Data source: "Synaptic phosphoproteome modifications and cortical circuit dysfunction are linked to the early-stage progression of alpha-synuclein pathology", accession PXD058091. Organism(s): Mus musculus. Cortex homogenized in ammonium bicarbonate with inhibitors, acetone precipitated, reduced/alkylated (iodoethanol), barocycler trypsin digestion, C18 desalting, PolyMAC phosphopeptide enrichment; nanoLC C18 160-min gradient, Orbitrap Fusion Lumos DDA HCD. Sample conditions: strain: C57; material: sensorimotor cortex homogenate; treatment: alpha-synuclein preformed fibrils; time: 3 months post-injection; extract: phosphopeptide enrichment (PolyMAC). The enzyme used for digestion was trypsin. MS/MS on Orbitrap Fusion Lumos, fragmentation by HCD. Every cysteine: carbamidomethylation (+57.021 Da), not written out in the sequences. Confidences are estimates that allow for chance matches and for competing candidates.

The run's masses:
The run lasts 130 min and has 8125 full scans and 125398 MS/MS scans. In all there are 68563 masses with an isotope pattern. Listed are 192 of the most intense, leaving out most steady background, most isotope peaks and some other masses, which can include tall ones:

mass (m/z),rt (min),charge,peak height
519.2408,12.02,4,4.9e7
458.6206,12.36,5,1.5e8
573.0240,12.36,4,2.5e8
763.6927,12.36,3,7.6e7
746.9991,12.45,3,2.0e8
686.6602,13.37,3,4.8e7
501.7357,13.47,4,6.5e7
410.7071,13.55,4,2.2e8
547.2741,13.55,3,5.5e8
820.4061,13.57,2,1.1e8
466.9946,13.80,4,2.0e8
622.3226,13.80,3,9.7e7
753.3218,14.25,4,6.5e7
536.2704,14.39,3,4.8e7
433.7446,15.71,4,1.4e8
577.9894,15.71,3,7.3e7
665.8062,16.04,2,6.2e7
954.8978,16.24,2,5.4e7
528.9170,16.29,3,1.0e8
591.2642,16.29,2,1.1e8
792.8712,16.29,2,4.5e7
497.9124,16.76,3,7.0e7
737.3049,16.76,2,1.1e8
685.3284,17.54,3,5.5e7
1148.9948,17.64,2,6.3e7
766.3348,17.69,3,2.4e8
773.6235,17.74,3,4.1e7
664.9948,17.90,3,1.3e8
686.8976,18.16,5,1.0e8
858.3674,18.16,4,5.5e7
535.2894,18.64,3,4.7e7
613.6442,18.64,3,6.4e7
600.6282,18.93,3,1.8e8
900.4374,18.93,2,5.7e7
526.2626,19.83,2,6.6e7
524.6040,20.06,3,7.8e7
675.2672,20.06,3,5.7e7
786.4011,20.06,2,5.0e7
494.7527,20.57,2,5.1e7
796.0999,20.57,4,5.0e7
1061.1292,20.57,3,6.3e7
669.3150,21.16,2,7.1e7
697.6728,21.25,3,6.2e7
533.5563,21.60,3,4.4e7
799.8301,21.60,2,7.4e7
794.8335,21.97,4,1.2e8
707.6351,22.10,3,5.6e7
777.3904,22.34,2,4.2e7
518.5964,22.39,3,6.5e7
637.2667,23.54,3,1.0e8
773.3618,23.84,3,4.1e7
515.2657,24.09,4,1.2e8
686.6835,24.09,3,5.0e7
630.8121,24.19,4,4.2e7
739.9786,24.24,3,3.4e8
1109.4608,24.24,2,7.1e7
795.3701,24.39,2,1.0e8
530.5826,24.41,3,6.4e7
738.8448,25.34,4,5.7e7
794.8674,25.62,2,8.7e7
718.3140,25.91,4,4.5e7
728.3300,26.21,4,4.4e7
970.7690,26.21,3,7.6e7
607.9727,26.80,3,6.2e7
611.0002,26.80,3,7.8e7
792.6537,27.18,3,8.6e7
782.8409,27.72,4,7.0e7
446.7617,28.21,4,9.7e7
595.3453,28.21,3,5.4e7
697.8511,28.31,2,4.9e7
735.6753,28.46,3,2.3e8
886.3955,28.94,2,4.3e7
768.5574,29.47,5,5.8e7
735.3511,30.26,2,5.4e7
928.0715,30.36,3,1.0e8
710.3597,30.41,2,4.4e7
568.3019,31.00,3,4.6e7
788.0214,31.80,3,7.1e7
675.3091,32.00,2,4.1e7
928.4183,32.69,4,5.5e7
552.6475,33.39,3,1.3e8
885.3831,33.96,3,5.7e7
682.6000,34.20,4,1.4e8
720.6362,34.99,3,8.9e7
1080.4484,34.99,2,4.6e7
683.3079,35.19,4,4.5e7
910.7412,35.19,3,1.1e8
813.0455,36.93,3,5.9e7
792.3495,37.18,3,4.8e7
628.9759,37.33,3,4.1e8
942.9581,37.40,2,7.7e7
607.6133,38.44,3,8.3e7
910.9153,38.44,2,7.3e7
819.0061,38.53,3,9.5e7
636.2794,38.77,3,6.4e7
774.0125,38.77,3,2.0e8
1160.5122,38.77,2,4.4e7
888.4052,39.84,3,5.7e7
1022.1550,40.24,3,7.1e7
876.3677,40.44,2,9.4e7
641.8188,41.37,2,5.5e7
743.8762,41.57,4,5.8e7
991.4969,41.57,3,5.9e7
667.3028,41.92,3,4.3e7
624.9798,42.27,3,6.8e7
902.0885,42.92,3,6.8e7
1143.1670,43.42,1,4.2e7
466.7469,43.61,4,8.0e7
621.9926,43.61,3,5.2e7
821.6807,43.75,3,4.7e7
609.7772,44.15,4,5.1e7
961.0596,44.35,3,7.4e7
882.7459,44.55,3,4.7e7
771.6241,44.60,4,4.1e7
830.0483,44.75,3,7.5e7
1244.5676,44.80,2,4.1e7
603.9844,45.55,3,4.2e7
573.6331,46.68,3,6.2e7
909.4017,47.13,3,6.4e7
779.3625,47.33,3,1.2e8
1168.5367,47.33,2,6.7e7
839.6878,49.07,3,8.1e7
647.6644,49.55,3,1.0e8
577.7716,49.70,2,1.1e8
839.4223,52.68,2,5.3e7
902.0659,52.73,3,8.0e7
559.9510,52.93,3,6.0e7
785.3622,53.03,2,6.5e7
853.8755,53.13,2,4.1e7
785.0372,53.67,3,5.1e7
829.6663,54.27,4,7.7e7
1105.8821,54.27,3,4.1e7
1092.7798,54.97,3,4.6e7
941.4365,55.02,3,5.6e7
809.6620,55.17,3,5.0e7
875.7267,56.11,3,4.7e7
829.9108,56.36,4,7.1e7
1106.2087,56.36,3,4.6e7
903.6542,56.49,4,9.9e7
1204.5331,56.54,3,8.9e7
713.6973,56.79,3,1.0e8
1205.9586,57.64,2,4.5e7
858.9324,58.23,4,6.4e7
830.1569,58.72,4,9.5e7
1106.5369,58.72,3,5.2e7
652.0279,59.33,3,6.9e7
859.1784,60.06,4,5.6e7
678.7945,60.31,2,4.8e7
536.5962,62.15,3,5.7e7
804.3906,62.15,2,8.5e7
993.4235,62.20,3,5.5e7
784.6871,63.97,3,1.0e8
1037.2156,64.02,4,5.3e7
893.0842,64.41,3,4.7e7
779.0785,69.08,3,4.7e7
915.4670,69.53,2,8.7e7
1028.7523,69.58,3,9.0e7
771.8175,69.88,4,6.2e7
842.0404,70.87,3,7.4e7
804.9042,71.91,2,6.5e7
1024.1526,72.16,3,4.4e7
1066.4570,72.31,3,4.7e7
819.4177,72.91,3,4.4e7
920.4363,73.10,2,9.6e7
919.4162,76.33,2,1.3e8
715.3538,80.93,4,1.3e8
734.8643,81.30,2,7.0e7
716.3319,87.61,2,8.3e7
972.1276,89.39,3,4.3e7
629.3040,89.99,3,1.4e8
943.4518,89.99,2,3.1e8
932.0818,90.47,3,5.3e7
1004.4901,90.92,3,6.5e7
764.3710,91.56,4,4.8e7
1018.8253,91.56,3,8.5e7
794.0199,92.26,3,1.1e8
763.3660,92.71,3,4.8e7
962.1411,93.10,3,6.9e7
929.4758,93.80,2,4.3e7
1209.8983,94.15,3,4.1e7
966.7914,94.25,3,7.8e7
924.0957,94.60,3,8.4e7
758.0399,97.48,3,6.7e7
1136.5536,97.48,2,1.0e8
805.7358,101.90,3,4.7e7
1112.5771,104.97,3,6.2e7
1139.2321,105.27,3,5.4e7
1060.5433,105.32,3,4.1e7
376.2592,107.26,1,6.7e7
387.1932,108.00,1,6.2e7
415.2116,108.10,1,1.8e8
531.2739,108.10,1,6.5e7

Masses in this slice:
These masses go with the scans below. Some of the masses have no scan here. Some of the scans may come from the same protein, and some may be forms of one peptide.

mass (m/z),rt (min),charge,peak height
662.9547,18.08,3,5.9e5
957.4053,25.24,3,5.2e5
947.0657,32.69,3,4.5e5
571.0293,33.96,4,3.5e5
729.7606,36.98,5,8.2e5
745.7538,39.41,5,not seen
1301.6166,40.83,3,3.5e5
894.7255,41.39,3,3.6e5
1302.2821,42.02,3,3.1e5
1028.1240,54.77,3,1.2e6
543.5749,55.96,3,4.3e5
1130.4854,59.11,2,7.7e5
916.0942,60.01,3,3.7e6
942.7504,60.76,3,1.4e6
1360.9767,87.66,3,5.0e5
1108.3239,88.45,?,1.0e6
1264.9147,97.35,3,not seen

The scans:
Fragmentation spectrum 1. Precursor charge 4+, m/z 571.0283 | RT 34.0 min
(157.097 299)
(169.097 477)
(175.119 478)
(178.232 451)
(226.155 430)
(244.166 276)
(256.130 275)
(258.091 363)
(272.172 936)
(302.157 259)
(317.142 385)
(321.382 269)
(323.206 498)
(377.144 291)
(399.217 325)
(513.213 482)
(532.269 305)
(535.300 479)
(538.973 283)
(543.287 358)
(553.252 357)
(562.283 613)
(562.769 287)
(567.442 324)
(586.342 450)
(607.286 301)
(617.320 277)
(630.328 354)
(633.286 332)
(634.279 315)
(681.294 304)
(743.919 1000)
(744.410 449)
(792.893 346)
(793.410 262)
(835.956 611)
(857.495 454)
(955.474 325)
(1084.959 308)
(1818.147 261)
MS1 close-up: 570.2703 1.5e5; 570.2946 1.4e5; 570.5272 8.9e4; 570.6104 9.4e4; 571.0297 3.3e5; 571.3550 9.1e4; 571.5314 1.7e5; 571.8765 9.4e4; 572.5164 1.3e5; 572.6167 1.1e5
First choice: PASPCPSPGPGHALPPKPPS(ph)PR
Confidence in the match: 0.90
From: MAP7 domain-containing protein 1 (Map7d1, A2AJI0)
Peaks accounted for: 175.119 = y1; 272.172 = y2; 317.142 = y5^2; 955.474 = y8; 169.097 = b2; 256.130 = b3; 513.213 = b5; 535.300 = y5-H3PO4; 857.495 = y8-H3PO4; 743.919 = y15-H3PO4^2; 835.956 = y17-H3PO4^2; 226.155 = PK internal; 258.091 = PC internal; 323.206 = PPK internal

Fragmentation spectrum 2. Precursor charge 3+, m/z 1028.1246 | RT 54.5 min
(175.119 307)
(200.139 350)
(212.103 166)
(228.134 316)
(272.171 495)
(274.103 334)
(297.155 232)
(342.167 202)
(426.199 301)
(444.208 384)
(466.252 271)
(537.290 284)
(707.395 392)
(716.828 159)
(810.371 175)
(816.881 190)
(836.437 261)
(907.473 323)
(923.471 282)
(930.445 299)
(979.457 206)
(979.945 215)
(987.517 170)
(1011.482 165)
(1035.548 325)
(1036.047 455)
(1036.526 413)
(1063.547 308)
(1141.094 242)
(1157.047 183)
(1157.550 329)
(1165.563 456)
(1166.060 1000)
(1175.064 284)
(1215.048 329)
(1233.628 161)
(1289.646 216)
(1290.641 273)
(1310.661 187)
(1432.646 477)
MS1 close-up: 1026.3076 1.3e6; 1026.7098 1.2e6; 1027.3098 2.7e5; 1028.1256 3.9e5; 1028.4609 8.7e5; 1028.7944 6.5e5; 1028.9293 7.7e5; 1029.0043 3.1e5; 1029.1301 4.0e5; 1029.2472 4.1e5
First choice: TGDLGIPPNPEDRS(ph)PS(ph)PEPIYNSEGKR
Confidence in the match: 0.60
Lower-ranked matches: other (0.40)
From: Splicing factor 1 (Sf1, Q64213), if the peptide is right
Peaks accounted for: 175.119 = y1; 1063.547 = y9; 1289.646 = y11; 274.103 = b3; 444.208 = b5; 426.199 = b5-H2O; 1290.641 = y11 M+1

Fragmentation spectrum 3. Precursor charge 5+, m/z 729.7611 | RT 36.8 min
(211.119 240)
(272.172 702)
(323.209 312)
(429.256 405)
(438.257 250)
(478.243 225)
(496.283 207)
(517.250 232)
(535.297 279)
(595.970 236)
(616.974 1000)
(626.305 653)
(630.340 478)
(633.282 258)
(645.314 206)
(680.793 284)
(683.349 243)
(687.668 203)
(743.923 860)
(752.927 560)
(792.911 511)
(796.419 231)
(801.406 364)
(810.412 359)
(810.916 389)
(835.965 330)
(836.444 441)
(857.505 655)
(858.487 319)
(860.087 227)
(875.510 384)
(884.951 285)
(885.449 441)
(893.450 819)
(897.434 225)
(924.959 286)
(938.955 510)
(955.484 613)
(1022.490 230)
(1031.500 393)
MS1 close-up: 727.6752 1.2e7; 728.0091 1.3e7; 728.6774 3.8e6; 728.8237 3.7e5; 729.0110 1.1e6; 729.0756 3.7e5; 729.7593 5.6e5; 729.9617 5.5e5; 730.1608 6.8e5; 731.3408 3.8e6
First choice: ARPSSPSTTWHRPASPCPSPGPGHALPPKPPS(ph)PR
Confidence in the match: 0.60
Lower-ranked matches: other (0.40)
From: MAP7 domain-containing protein 1 (Map7d1, A2AJI0), if the peptide is right
Peaks accounted for: 272.172 = y2; 633.282 = y5; 955.484 = y8; 478.243 = y8^2; 792.911 = y15^2; 884.951 = y17^2; 683.349 = b7; 885.449 = b9; 810.412 = b15^2; 938.955 = b17^2; 626.305 = b17^3; 687.668 = b19^3; 897.434 = b26^3; 535.297 = y5-H3PO4; 857.505 = y8-H3PO4; 429.256 = y8-H3PO4^2; 743.923 = y15-H3PO4^2; 835.965 = y17-H3PO4^2; 211.119 = b2-NH3; 801.406 = b15-H2O^2; 1022.490 = b19-NH3^2; 323.209 = PPK internal; 810.916 = b15^2 M+1

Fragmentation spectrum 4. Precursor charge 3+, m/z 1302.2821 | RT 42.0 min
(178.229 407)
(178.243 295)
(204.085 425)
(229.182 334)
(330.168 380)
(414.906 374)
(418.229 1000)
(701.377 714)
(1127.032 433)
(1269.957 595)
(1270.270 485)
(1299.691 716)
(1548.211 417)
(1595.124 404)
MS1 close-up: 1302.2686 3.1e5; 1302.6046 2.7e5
First choice: TIDLGAAAHYTGDKAS(ph)PDQNASTHTPQSSAKPSVPSSK isolated at M+2
Confidence in the match: 0.25
Lower-ranked matches: TIDLGAAAHYTGDKASPDQNASTHT(ph)PQSSAKPSVPSSK isolated at M+2 (0.10); TIDLGAAAHYTGDKASPDQNAS(ph)THTPQSSAKPSVPSSK isolated at M+2 (0.05); other (0.60)
The fragments leave the site open.
From: Clathrin interactor 1 (Clint1, Q99KN9), if the peptide is right
Peaks accounted for under the best match: 418.229 = y4; 701.377 = y7; 1299.691 = y13; 330.168 = b3

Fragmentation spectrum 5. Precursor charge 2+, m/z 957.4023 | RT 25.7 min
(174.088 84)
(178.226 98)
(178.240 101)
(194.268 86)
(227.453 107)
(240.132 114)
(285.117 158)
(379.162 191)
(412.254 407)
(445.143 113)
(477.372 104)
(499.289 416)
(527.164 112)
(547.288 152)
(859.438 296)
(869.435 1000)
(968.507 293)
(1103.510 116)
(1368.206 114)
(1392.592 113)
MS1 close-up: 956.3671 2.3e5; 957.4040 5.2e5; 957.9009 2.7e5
First choice: SS(ph)QPS(ph)PTTVPASDSPPAK
Confidence in the match: 0.55
Lower-ranked matches: S(ph)SQPS(ph)PTTVPASDSPPAK (0.15); SSQPS(ph)PT(ph)TVPASDSPPAK (0.05); SSQPS(ph)PTT(ph)VPASDSPPAK (0.05); other (0.20)
The fragments leave the site open.
From: MAP7 domain-containing protein 1 (Map7d1, A2AJI0), if the peptide is right
Peaks accounted for under the best match: 412.254 = y4; 499.289 = y5; 869.435 = y9; 968.507 = y10; 285.117 = b3-H3PO4

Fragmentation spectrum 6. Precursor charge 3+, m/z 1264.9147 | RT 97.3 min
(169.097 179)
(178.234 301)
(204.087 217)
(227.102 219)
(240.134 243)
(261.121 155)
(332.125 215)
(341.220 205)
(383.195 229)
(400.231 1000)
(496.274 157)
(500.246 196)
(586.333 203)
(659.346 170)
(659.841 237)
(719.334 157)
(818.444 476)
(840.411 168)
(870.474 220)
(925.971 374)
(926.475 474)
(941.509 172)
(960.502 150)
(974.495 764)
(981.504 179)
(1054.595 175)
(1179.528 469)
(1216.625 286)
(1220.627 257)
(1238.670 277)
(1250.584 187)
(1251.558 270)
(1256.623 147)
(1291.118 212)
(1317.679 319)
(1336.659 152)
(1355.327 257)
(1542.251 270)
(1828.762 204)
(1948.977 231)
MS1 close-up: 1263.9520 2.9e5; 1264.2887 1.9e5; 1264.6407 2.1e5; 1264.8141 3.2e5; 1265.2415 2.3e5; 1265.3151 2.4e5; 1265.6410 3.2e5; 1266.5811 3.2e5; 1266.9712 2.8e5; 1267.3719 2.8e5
First choice: IADFGFSNEFTLGSKLDTFCGS(ph)PPYAAPELFQGK isolated at M+1
Confidence in the match: 0.45
Lower-ranked matches: other (0.55)
From: MAP/microtubule affinity-regulating kinase 4 (Mark4, Q8CIP4), if the peptide is right
Peaks accounted for: 240.134 = y4^2; 818.444 = y7; 960.502 = y9; 1220.627 = y11; 1317.679 = y12; 659.346 = y12^2

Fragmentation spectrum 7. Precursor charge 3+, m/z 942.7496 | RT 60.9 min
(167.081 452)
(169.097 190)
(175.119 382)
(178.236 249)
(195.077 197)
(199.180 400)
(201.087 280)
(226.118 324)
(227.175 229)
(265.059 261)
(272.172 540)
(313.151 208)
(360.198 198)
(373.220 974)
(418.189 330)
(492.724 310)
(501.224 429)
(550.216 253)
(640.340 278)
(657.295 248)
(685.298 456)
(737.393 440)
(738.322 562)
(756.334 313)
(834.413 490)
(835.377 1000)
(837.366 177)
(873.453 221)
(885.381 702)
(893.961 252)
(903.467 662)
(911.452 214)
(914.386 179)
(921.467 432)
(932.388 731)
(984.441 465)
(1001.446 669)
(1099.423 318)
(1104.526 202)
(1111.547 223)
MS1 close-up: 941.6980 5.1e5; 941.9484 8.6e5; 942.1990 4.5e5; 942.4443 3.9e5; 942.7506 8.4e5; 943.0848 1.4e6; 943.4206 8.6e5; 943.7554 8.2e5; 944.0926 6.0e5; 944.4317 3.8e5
First choice: LLPSSGPCVAEVSTAEEPS(ph)PPST(ph)PTR
Confidence in the match: 0.70
Lower-ranked matches: LLPSSGPCVAEVSTAEEPS(ph)PPS(ph)TPTR (0.20)
The fragments leave the site open.
From: Zinc finger ZZ-type and EF-hand domain-containing protein 1 (Zzef1, Q5SSH7)
Peaks accounted for under the best match: 175.119 = y1; 373.220 = y3; 738.322 = y6; 835.377 = y7; 418.189 = y7^2; 1099.423 = y9; 550.216 = y9^2; 227.175 = b2; 1111.547 = b11; 640.340 = y6-H3PO4; 737.393 = y7-H3PO4; 1001.446 = y9-H3PO4; 501.224 = y9-H3PO4^2; 199.180 = a2; 201.087 = AE internal; 265.059 = PS(ph) internal

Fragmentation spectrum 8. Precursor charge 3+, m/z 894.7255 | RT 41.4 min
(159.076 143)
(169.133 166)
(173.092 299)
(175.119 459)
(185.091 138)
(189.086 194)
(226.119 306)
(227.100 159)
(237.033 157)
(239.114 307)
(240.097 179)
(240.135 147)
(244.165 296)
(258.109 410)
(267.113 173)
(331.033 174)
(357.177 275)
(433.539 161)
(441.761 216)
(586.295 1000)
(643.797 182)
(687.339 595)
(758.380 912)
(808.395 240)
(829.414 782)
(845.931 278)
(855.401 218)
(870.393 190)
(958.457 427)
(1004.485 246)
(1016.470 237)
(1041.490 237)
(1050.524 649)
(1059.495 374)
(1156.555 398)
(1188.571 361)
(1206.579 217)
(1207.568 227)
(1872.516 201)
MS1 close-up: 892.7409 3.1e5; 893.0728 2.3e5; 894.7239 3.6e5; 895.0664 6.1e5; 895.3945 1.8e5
First choice: TSSVVEEHFQGSAS(ph)PTEAATPAAGDR
Confidence in the match: 0.60
Lower-ranked matches: TSSVVEEHFQGS(ph)ASPTEAATPAAGDR (0.25); other (0.15)
The fragments leave the site open.
From: Zinc finger ZZ-type and EF-hand domain-containing protein 1 (Zzef1, Q5SSH7)
Peaks accounted for under the best match: 175.119 = y1; 586.295 = y6; 687.339 = y7; 758.380 = y8; 829.414 = y9; 958.457 = y10; 1059.495 = y11; 1156.555 = y12; 189.086 = b2; 1016.470 = b9; 1041.490 = y11-H2O; 258.109 = b3-H2O; 357.177 = b4-H2O; 159.076 = SA internal; 173.092 = AT internal; 240.135 = PAA internal

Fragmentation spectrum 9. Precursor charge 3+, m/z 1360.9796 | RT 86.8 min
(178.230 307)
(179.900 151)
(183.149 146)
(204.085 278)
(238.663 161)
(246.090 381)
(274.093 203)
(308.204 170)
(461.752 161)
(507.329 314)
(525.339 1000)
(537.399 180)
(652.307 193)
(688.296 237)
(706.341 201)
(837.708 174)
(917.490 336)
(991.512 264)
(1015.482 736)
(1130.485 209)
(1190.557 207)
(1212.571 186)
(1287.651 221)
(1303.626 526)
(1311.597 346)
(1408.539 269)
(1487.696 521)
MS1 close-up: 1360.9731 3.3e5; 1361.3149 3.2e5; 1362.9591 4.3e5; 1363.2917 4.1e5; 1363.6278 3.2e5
First choice: IPQEPRPSPEGDPSPPPPPT(ph)PMSALVPDTPPDT(ph)PPALK isolated at M+1
Confidence in the match: 0.35
Lower-ranked matches: IPQEPRPSPEGDPSPPPPPTPMS(ph)ALVPDTPPDT(ph)PPALK isolated at M+1 (0.15); IPQEPRPSPEGDPSPPPPPTPMSALVPDT(ph)PPDT(ph)PPALK isolated at M+1 (0.05); other (0.45)
The fragments leave the site open.
From: MAP7 domain-containing protein 1 (Map7d1, A2AJI0), if the peptide is right
Peaks accounted for under the best match: 525.339 = y5; 706.341 = y6; 1015.482 = y9; 1303.626 = b12; 652.307 = b12^2; 1487.696 = b14; 917.490 = y9-H3PO4; 1311.597 = y12-NH3; 183.149 = a2

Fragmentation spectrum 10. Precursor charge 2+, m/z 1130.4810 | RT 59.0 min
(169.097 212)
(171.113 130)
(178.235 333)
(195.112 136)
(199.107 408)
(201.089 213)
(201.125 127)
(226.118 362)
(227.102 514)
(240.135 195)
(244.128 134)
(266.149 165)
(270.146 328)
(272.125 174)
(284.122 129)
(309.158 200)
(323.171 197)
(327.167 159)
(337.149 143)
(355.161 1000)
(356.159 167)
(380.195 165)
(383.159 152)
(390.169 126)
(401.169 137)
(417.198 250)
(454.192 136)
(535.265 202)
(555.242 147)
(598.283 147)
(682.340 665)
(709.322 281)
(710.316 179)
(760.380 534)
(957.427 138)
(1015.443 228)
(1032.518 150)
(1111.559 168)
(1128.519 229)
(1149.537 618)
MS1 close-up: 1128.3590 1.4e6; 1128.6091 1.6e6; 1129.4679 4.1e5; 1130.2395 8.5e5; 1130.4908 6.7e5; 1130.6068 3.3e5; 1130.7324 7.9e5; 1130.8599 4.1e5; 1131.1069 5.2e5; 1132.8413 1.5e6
First choice: unknown

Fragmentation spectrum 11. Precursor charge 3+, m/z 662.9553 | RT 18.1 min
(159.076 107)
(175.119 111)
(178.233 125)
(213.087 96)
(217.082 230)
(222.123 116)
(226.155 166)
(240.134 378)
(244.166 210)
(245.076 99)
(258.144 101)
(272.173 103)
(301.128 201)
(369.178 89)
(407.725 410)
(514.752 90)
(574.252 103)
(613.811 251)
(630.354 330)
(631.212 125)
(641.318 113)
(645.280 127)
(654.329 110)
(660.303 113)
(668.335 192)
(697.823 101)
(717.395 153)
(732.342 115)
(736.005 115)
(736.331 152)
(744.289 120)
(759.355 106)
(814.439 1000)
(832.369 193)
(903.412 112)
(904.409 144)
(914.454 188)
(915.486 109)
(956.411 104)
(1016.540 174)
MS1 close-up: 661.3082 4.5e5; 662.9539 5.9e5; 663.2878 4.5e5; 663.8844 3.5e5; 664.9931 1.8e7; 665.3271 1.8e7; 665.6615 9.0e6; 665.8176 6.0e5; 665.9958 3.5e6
First choice: SAS(ph)QDCIETTPGAQEGKK
Confidence in the match: 0.70
Lower-ranked matches: S(ph)ASQDCIETTPGAQEGKK (0.20)
The fragments leave the site open.
From: Amyloid-beta A4 precursor protein-binding family A member 2 (Apba2, P98084)
Peaks accounted for under the best match: 717.395 = y7; 814.439 = y8; 407.725 = y8^2; 915.486 = y9; 1016.540 = y10; 159.076 = b2; 631.212 = b6-H3PO4; 744.289 = b7-H3PO4

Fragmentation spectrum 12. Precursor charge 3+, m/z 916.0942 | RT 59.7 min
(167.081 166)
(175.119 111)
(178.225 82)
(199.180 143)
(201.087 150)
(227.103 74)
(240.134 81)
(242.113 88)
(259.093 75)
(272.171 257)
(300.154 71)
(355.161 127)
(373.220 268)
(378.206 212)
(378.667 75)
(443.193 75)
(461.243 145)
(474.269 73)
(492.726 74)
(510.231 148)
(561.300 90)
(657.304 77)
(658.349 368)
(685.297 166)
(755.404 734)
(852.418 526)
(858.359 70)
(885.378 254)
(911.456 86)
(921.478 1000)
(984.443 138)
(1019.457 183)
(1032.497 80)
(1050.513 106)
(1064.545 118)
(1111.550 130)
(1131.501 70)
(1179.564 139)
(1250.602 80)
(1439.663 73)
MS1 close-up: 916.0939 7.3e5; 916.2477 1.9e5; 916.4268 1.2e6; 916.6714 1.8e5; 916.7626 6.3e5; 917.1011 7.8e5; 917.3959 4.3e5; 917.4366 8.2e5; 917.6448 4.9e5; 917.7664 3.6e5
First choice: LLPSSGPCVAEVSTAEEPS(ph)PPSTPTR
Confidence in the match: 0.90
From: Zinc finger ZZ-type and EF-hand domain-containing protein 1 (Zzef1, Q5SSH7)
Peaks accounted for: 175.119 = y1; 373.220 = y3; 474.269 = y4; 561.300 = y5; 658.349 = y6; 755.404 = y7; 378.206 = y7^2; 1019.457 = y9; 510.231 = y9^2; 1111.550 = b11; 921.478 = y9-H3PO4; 461.243 = y9-H3PO4^2; 1050.513 = y10-H3PO4; 1179.564 = y11-H3PO4; 1250.602 = y12-H3PO4; 199.180 = a2; 201.087 = AE internal; 227.103 = EP internal; 242.113 = SGP internal; 259.093 = EE internal; 300.154 = VAE internal

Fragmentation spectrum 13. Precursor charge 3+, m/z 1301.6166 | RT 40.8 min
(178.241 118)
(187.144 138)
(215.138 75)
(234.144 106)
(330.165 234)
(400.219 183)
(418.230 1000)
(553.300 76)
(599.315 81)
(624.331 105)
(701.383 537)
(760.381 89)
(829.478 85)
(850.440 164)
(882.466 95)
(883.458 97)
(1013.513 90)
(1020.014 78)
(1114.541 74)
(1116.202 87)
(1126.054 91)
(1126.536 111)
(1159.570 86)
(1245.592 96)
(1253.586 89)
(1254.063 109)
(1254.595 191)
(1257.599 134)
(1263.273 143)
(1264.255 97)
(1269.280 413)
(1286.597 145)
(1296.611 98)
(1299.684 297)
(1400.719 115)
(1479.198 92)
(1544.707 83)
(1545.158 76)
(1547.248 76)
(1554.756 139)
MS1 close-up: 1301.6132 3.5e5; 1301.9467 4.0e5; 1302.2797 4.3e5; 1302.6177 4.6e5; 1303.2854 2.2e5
First choice: TIDLGAAAHYTGDKAS(ph)PDQNASTHTPQSSAKPSVPSSK
Confidence in the match: 0.90
From: Clathrin interactor 1 (Clint1, Q99KN9)
Peaks accounted for: 234.144 = y2; 418.230 = y4; 701.383 = y7; 829.478 = y8; 1299.684 = y13; 1020.014 = y20^2; 1126.054 = y22^2; 215.138 = b2; 330.165 = b3; 850.440 = b9; 1013.513 = b10; 1114.541 = b11; 1286.597 = b13; 400.219 = y4-H2O; 553.300 = b6-H2O; 624.331 = b7-H2O; 1554.756 = b16-H3PO4; 1253.586 = b25-H3PO4^2; 187.144 = a2; 599.315 = PQSSAK internal

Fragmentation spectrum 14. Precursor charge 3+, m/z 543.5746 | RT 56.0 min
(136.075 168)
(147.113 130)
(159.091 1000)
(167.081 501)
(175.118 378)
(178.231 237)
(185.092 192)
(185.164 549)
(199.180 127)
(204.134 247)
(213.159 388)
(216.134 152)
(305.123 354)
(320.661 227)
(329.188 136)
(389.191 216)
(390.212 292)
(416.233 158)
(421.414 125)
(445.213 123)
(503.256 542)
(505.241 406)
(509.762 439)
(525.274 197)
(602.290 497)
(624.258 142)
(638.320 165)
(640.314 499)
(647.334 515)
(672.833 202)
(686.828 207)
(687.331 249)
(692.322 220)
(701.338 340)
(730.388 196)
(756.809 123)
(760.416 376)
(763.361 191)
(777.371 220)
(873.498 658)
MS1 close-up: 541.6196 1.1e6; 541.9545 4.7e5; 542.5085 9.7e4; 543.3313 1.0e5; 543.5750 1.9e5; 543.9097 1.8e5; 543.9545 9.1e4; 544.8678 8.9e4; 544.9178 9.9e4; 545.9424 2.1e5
First choice: WS(ph)WAGALHHSSPGR
Confidence in the match: 0.99
From: MAP7 domain-containing protein 1 (Map7d1, A2AJI0)
Peaks accounted for: 175.118 = y1; 329.188 = y3; 503.256 = y5; 640.314 = y6; 320.661 = y6^2; 777.371 = y7; 389.191 = y7^2; 509.762 = y10^2; 638.320 = y12^2; 672.833 = y13-H3PO4^2; 159.091 = imm. W

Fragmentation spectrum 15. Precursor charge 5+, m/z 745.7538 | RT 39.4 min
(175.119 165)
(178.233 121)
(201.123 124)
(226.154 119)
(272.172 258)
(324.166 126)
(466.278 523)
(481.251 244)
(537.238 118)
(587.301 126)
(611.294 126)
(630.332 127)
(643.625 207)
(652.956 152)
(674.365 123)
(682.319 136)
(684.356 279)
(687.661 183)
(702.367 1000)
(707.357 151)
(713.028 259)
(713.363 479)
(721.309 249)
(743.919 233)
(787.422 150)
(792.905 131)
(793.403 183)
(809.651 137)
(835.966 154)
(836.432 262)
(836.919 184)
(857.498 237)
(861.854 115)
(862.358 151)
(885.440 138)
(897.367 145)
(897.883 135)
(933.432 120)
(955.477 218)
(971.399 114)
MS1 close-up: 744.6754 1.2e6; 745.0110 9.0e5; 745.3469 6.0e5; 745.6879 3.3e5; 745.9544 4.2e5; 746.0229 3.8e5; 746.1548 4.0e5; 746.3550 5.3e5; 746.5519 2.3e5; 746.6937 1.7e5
First choice: ARPSSPSTTWHRPAS(ph)PCPSPGPGHALPPKPPS(ph)PR
Confidence in the match: 0.25
Lower-ranked matches: ARPSS(ph)PSTTWHRPASPCPSPGPGHALPPKPPS(ph)PR (0.20); ARPS(ph)SPSTTWHRPASPCPSPGPGHALPPKPPS(ph)PR (0.05); ARPSSPSTTWHRPASPCPS(ph)PGPGHALPPKPPS(ph)PR (0.05); other (0.45)
The fragments leave the site open.
From: MAP7 domain-containing protein 1 (Map7d1, A2AJI0), if the peptide is right
Peaks accounted for under the best match: 175.119 = y1; 272.172 = y2; 955.477 = y8; 792.905 = y15^2; 885.440 = b9; 652.956 = b17^3; 857.498 = y8-H3PO4; 707.357 = y13-NH3^2; 743.919 = y15-H3PO4^2; 835.966 = y17-H3PO4^2; 481.251 = b5-H2O; 793.403 = y15^2 M+1

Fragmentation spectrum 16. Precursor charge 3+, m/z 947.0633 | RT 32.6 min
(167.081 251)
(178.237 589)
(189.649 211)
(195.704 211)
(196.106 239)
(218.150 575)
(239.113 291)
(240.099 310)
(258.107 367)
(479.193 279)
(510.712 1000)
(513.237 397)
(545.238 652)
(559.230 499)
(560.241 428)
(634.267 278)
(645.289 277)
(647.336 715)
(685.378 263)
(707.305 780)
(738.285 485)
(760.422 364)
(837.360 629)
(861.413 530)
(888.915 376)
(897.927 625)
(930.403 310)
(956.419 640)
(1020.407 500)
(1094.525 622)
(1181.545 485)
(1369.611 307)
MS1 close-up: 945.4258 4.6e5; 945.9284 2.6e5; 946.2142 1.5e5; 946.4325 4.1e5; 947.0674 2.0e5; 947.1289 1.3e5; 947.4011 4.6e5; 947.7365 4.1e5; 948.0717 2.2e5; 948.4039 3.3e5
First choice: GMHM(ox)HQVGGS(ph)PPASSTSSCSLTNDVAK
Confidence in the match: 0.45
Lower-ranked matches: GM(ox)HMHQVGGS(ph)PPASSTSSCSLTNDVAK (0.40)
The fragments leave the site open.
From: Regulatory-associated protein of mTOR (Rptor, Q8K4Q0)
Peaks accounted for under the best match: 218.150 = y2; 647.336 = y6; 760.422 = y7; 1094.525 = y10; 1181.545 = y11; 1369.611 = y13; 861.413 = y17^2; 738.285 = b6; 837.360 = b7; 1020.407 = b10-H3PO4; 510.712 = b10-H3PO4^2; 559.230 = b11-H3PO4^2

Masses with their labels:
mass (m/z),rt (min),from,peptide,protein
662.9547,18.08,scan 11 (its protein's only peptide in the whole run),SAS(ph)QDCIETTPGAQEGKK (site uncertain),Apba2 (rests on one peptide)
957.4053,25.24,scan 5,SS(ph)QPS(ph)PTTVPASDSPPAK (uncertain),"Map7d1, if the peptide is right"
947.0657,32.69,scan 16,GMHM(ox)HQVGGS(ph)PPASSTSSCSLTNDVAK (site uncertain),Rptor
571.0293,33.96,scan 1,PASPCPSPGPGHALPPKPPS(ph)PR,Map7d1
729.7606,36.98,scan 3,ARPSSPSTTWHRPASPCPSPGPGHALPPKPPS(ph)PR (uncertain),"Map7d1, if the peptide is right"
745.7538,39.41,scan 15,ARPSSPSTTWHRPAS(ph)PCPSPGPGHALPPKPPS(ph)PR (only a guess),"Map7d1, if the peptide is right"
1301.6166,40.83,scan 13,TIDLGAAAHYTGDKAS(ph)PDQNASTHTPQSSAKPSVPSSK,Clint1
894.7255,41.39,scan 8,TSSVVEEHFQGSAS(ph)PTEAATPAAGDR (site uncertain),Zzef1
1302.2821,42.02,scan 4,TIDLGAAAHYTGDKAS(ph)PDQNASTHTPQSSAKPSVPSSK isolated at M+2 (only a guess),"Clint1, if the peptide is right"
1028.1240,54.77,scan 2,TGDLGIPPNPEDRS(ph)PS(ph)PEPIYNSEGKR (uncertain),"Sf1, if the peptide is right"
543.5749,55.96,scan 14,WS(ph)WAGALHHSSPGR,Map7d1
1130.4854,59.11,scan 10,unknown,-
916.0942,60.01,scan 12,LLPSSGPCVAEVSTAEEPS(ph)PPSTPTR,Zzef1
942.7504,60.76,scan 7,LLPSSGPCVAEVSTAEEPS(ph)PPST(ph)PTR (site uncertain),Zzef1
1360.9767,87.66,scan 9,IPQEPRPSPEGDPSPPPPPT(ph)PMSALVPDTPPDT(ph)PPALK isolated at M+1 (only a guess),"Map7d1, if the peptide is right"
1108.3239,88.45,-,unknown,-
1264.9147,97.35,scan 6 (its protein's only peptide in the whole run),IADFGFSNEFTLGSKLDTFCGS(ph)PPYAAPELFQGK isolated at M+1 (only a guess),"Mark4, if the peptide is right (rests on one peptide)"

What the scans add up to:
- Scans 1 and 14: 2 peptides of MAP7 domain-containing protein 1 (Map7d1, A2AJI0). These scans cover residues 233-246 and 477-498 of its 846 residues. Scans 3, 5, 9 and 15 may belong here too.
- Scans 7, 8 and 12: 2 peptides of Zinc finger ZZ-type and EF-hand domain-containing protein 1 (Zzef1, Q5SSH7). These scans cover residues 1462-1487 and 1497-1522 of its 2924 residues.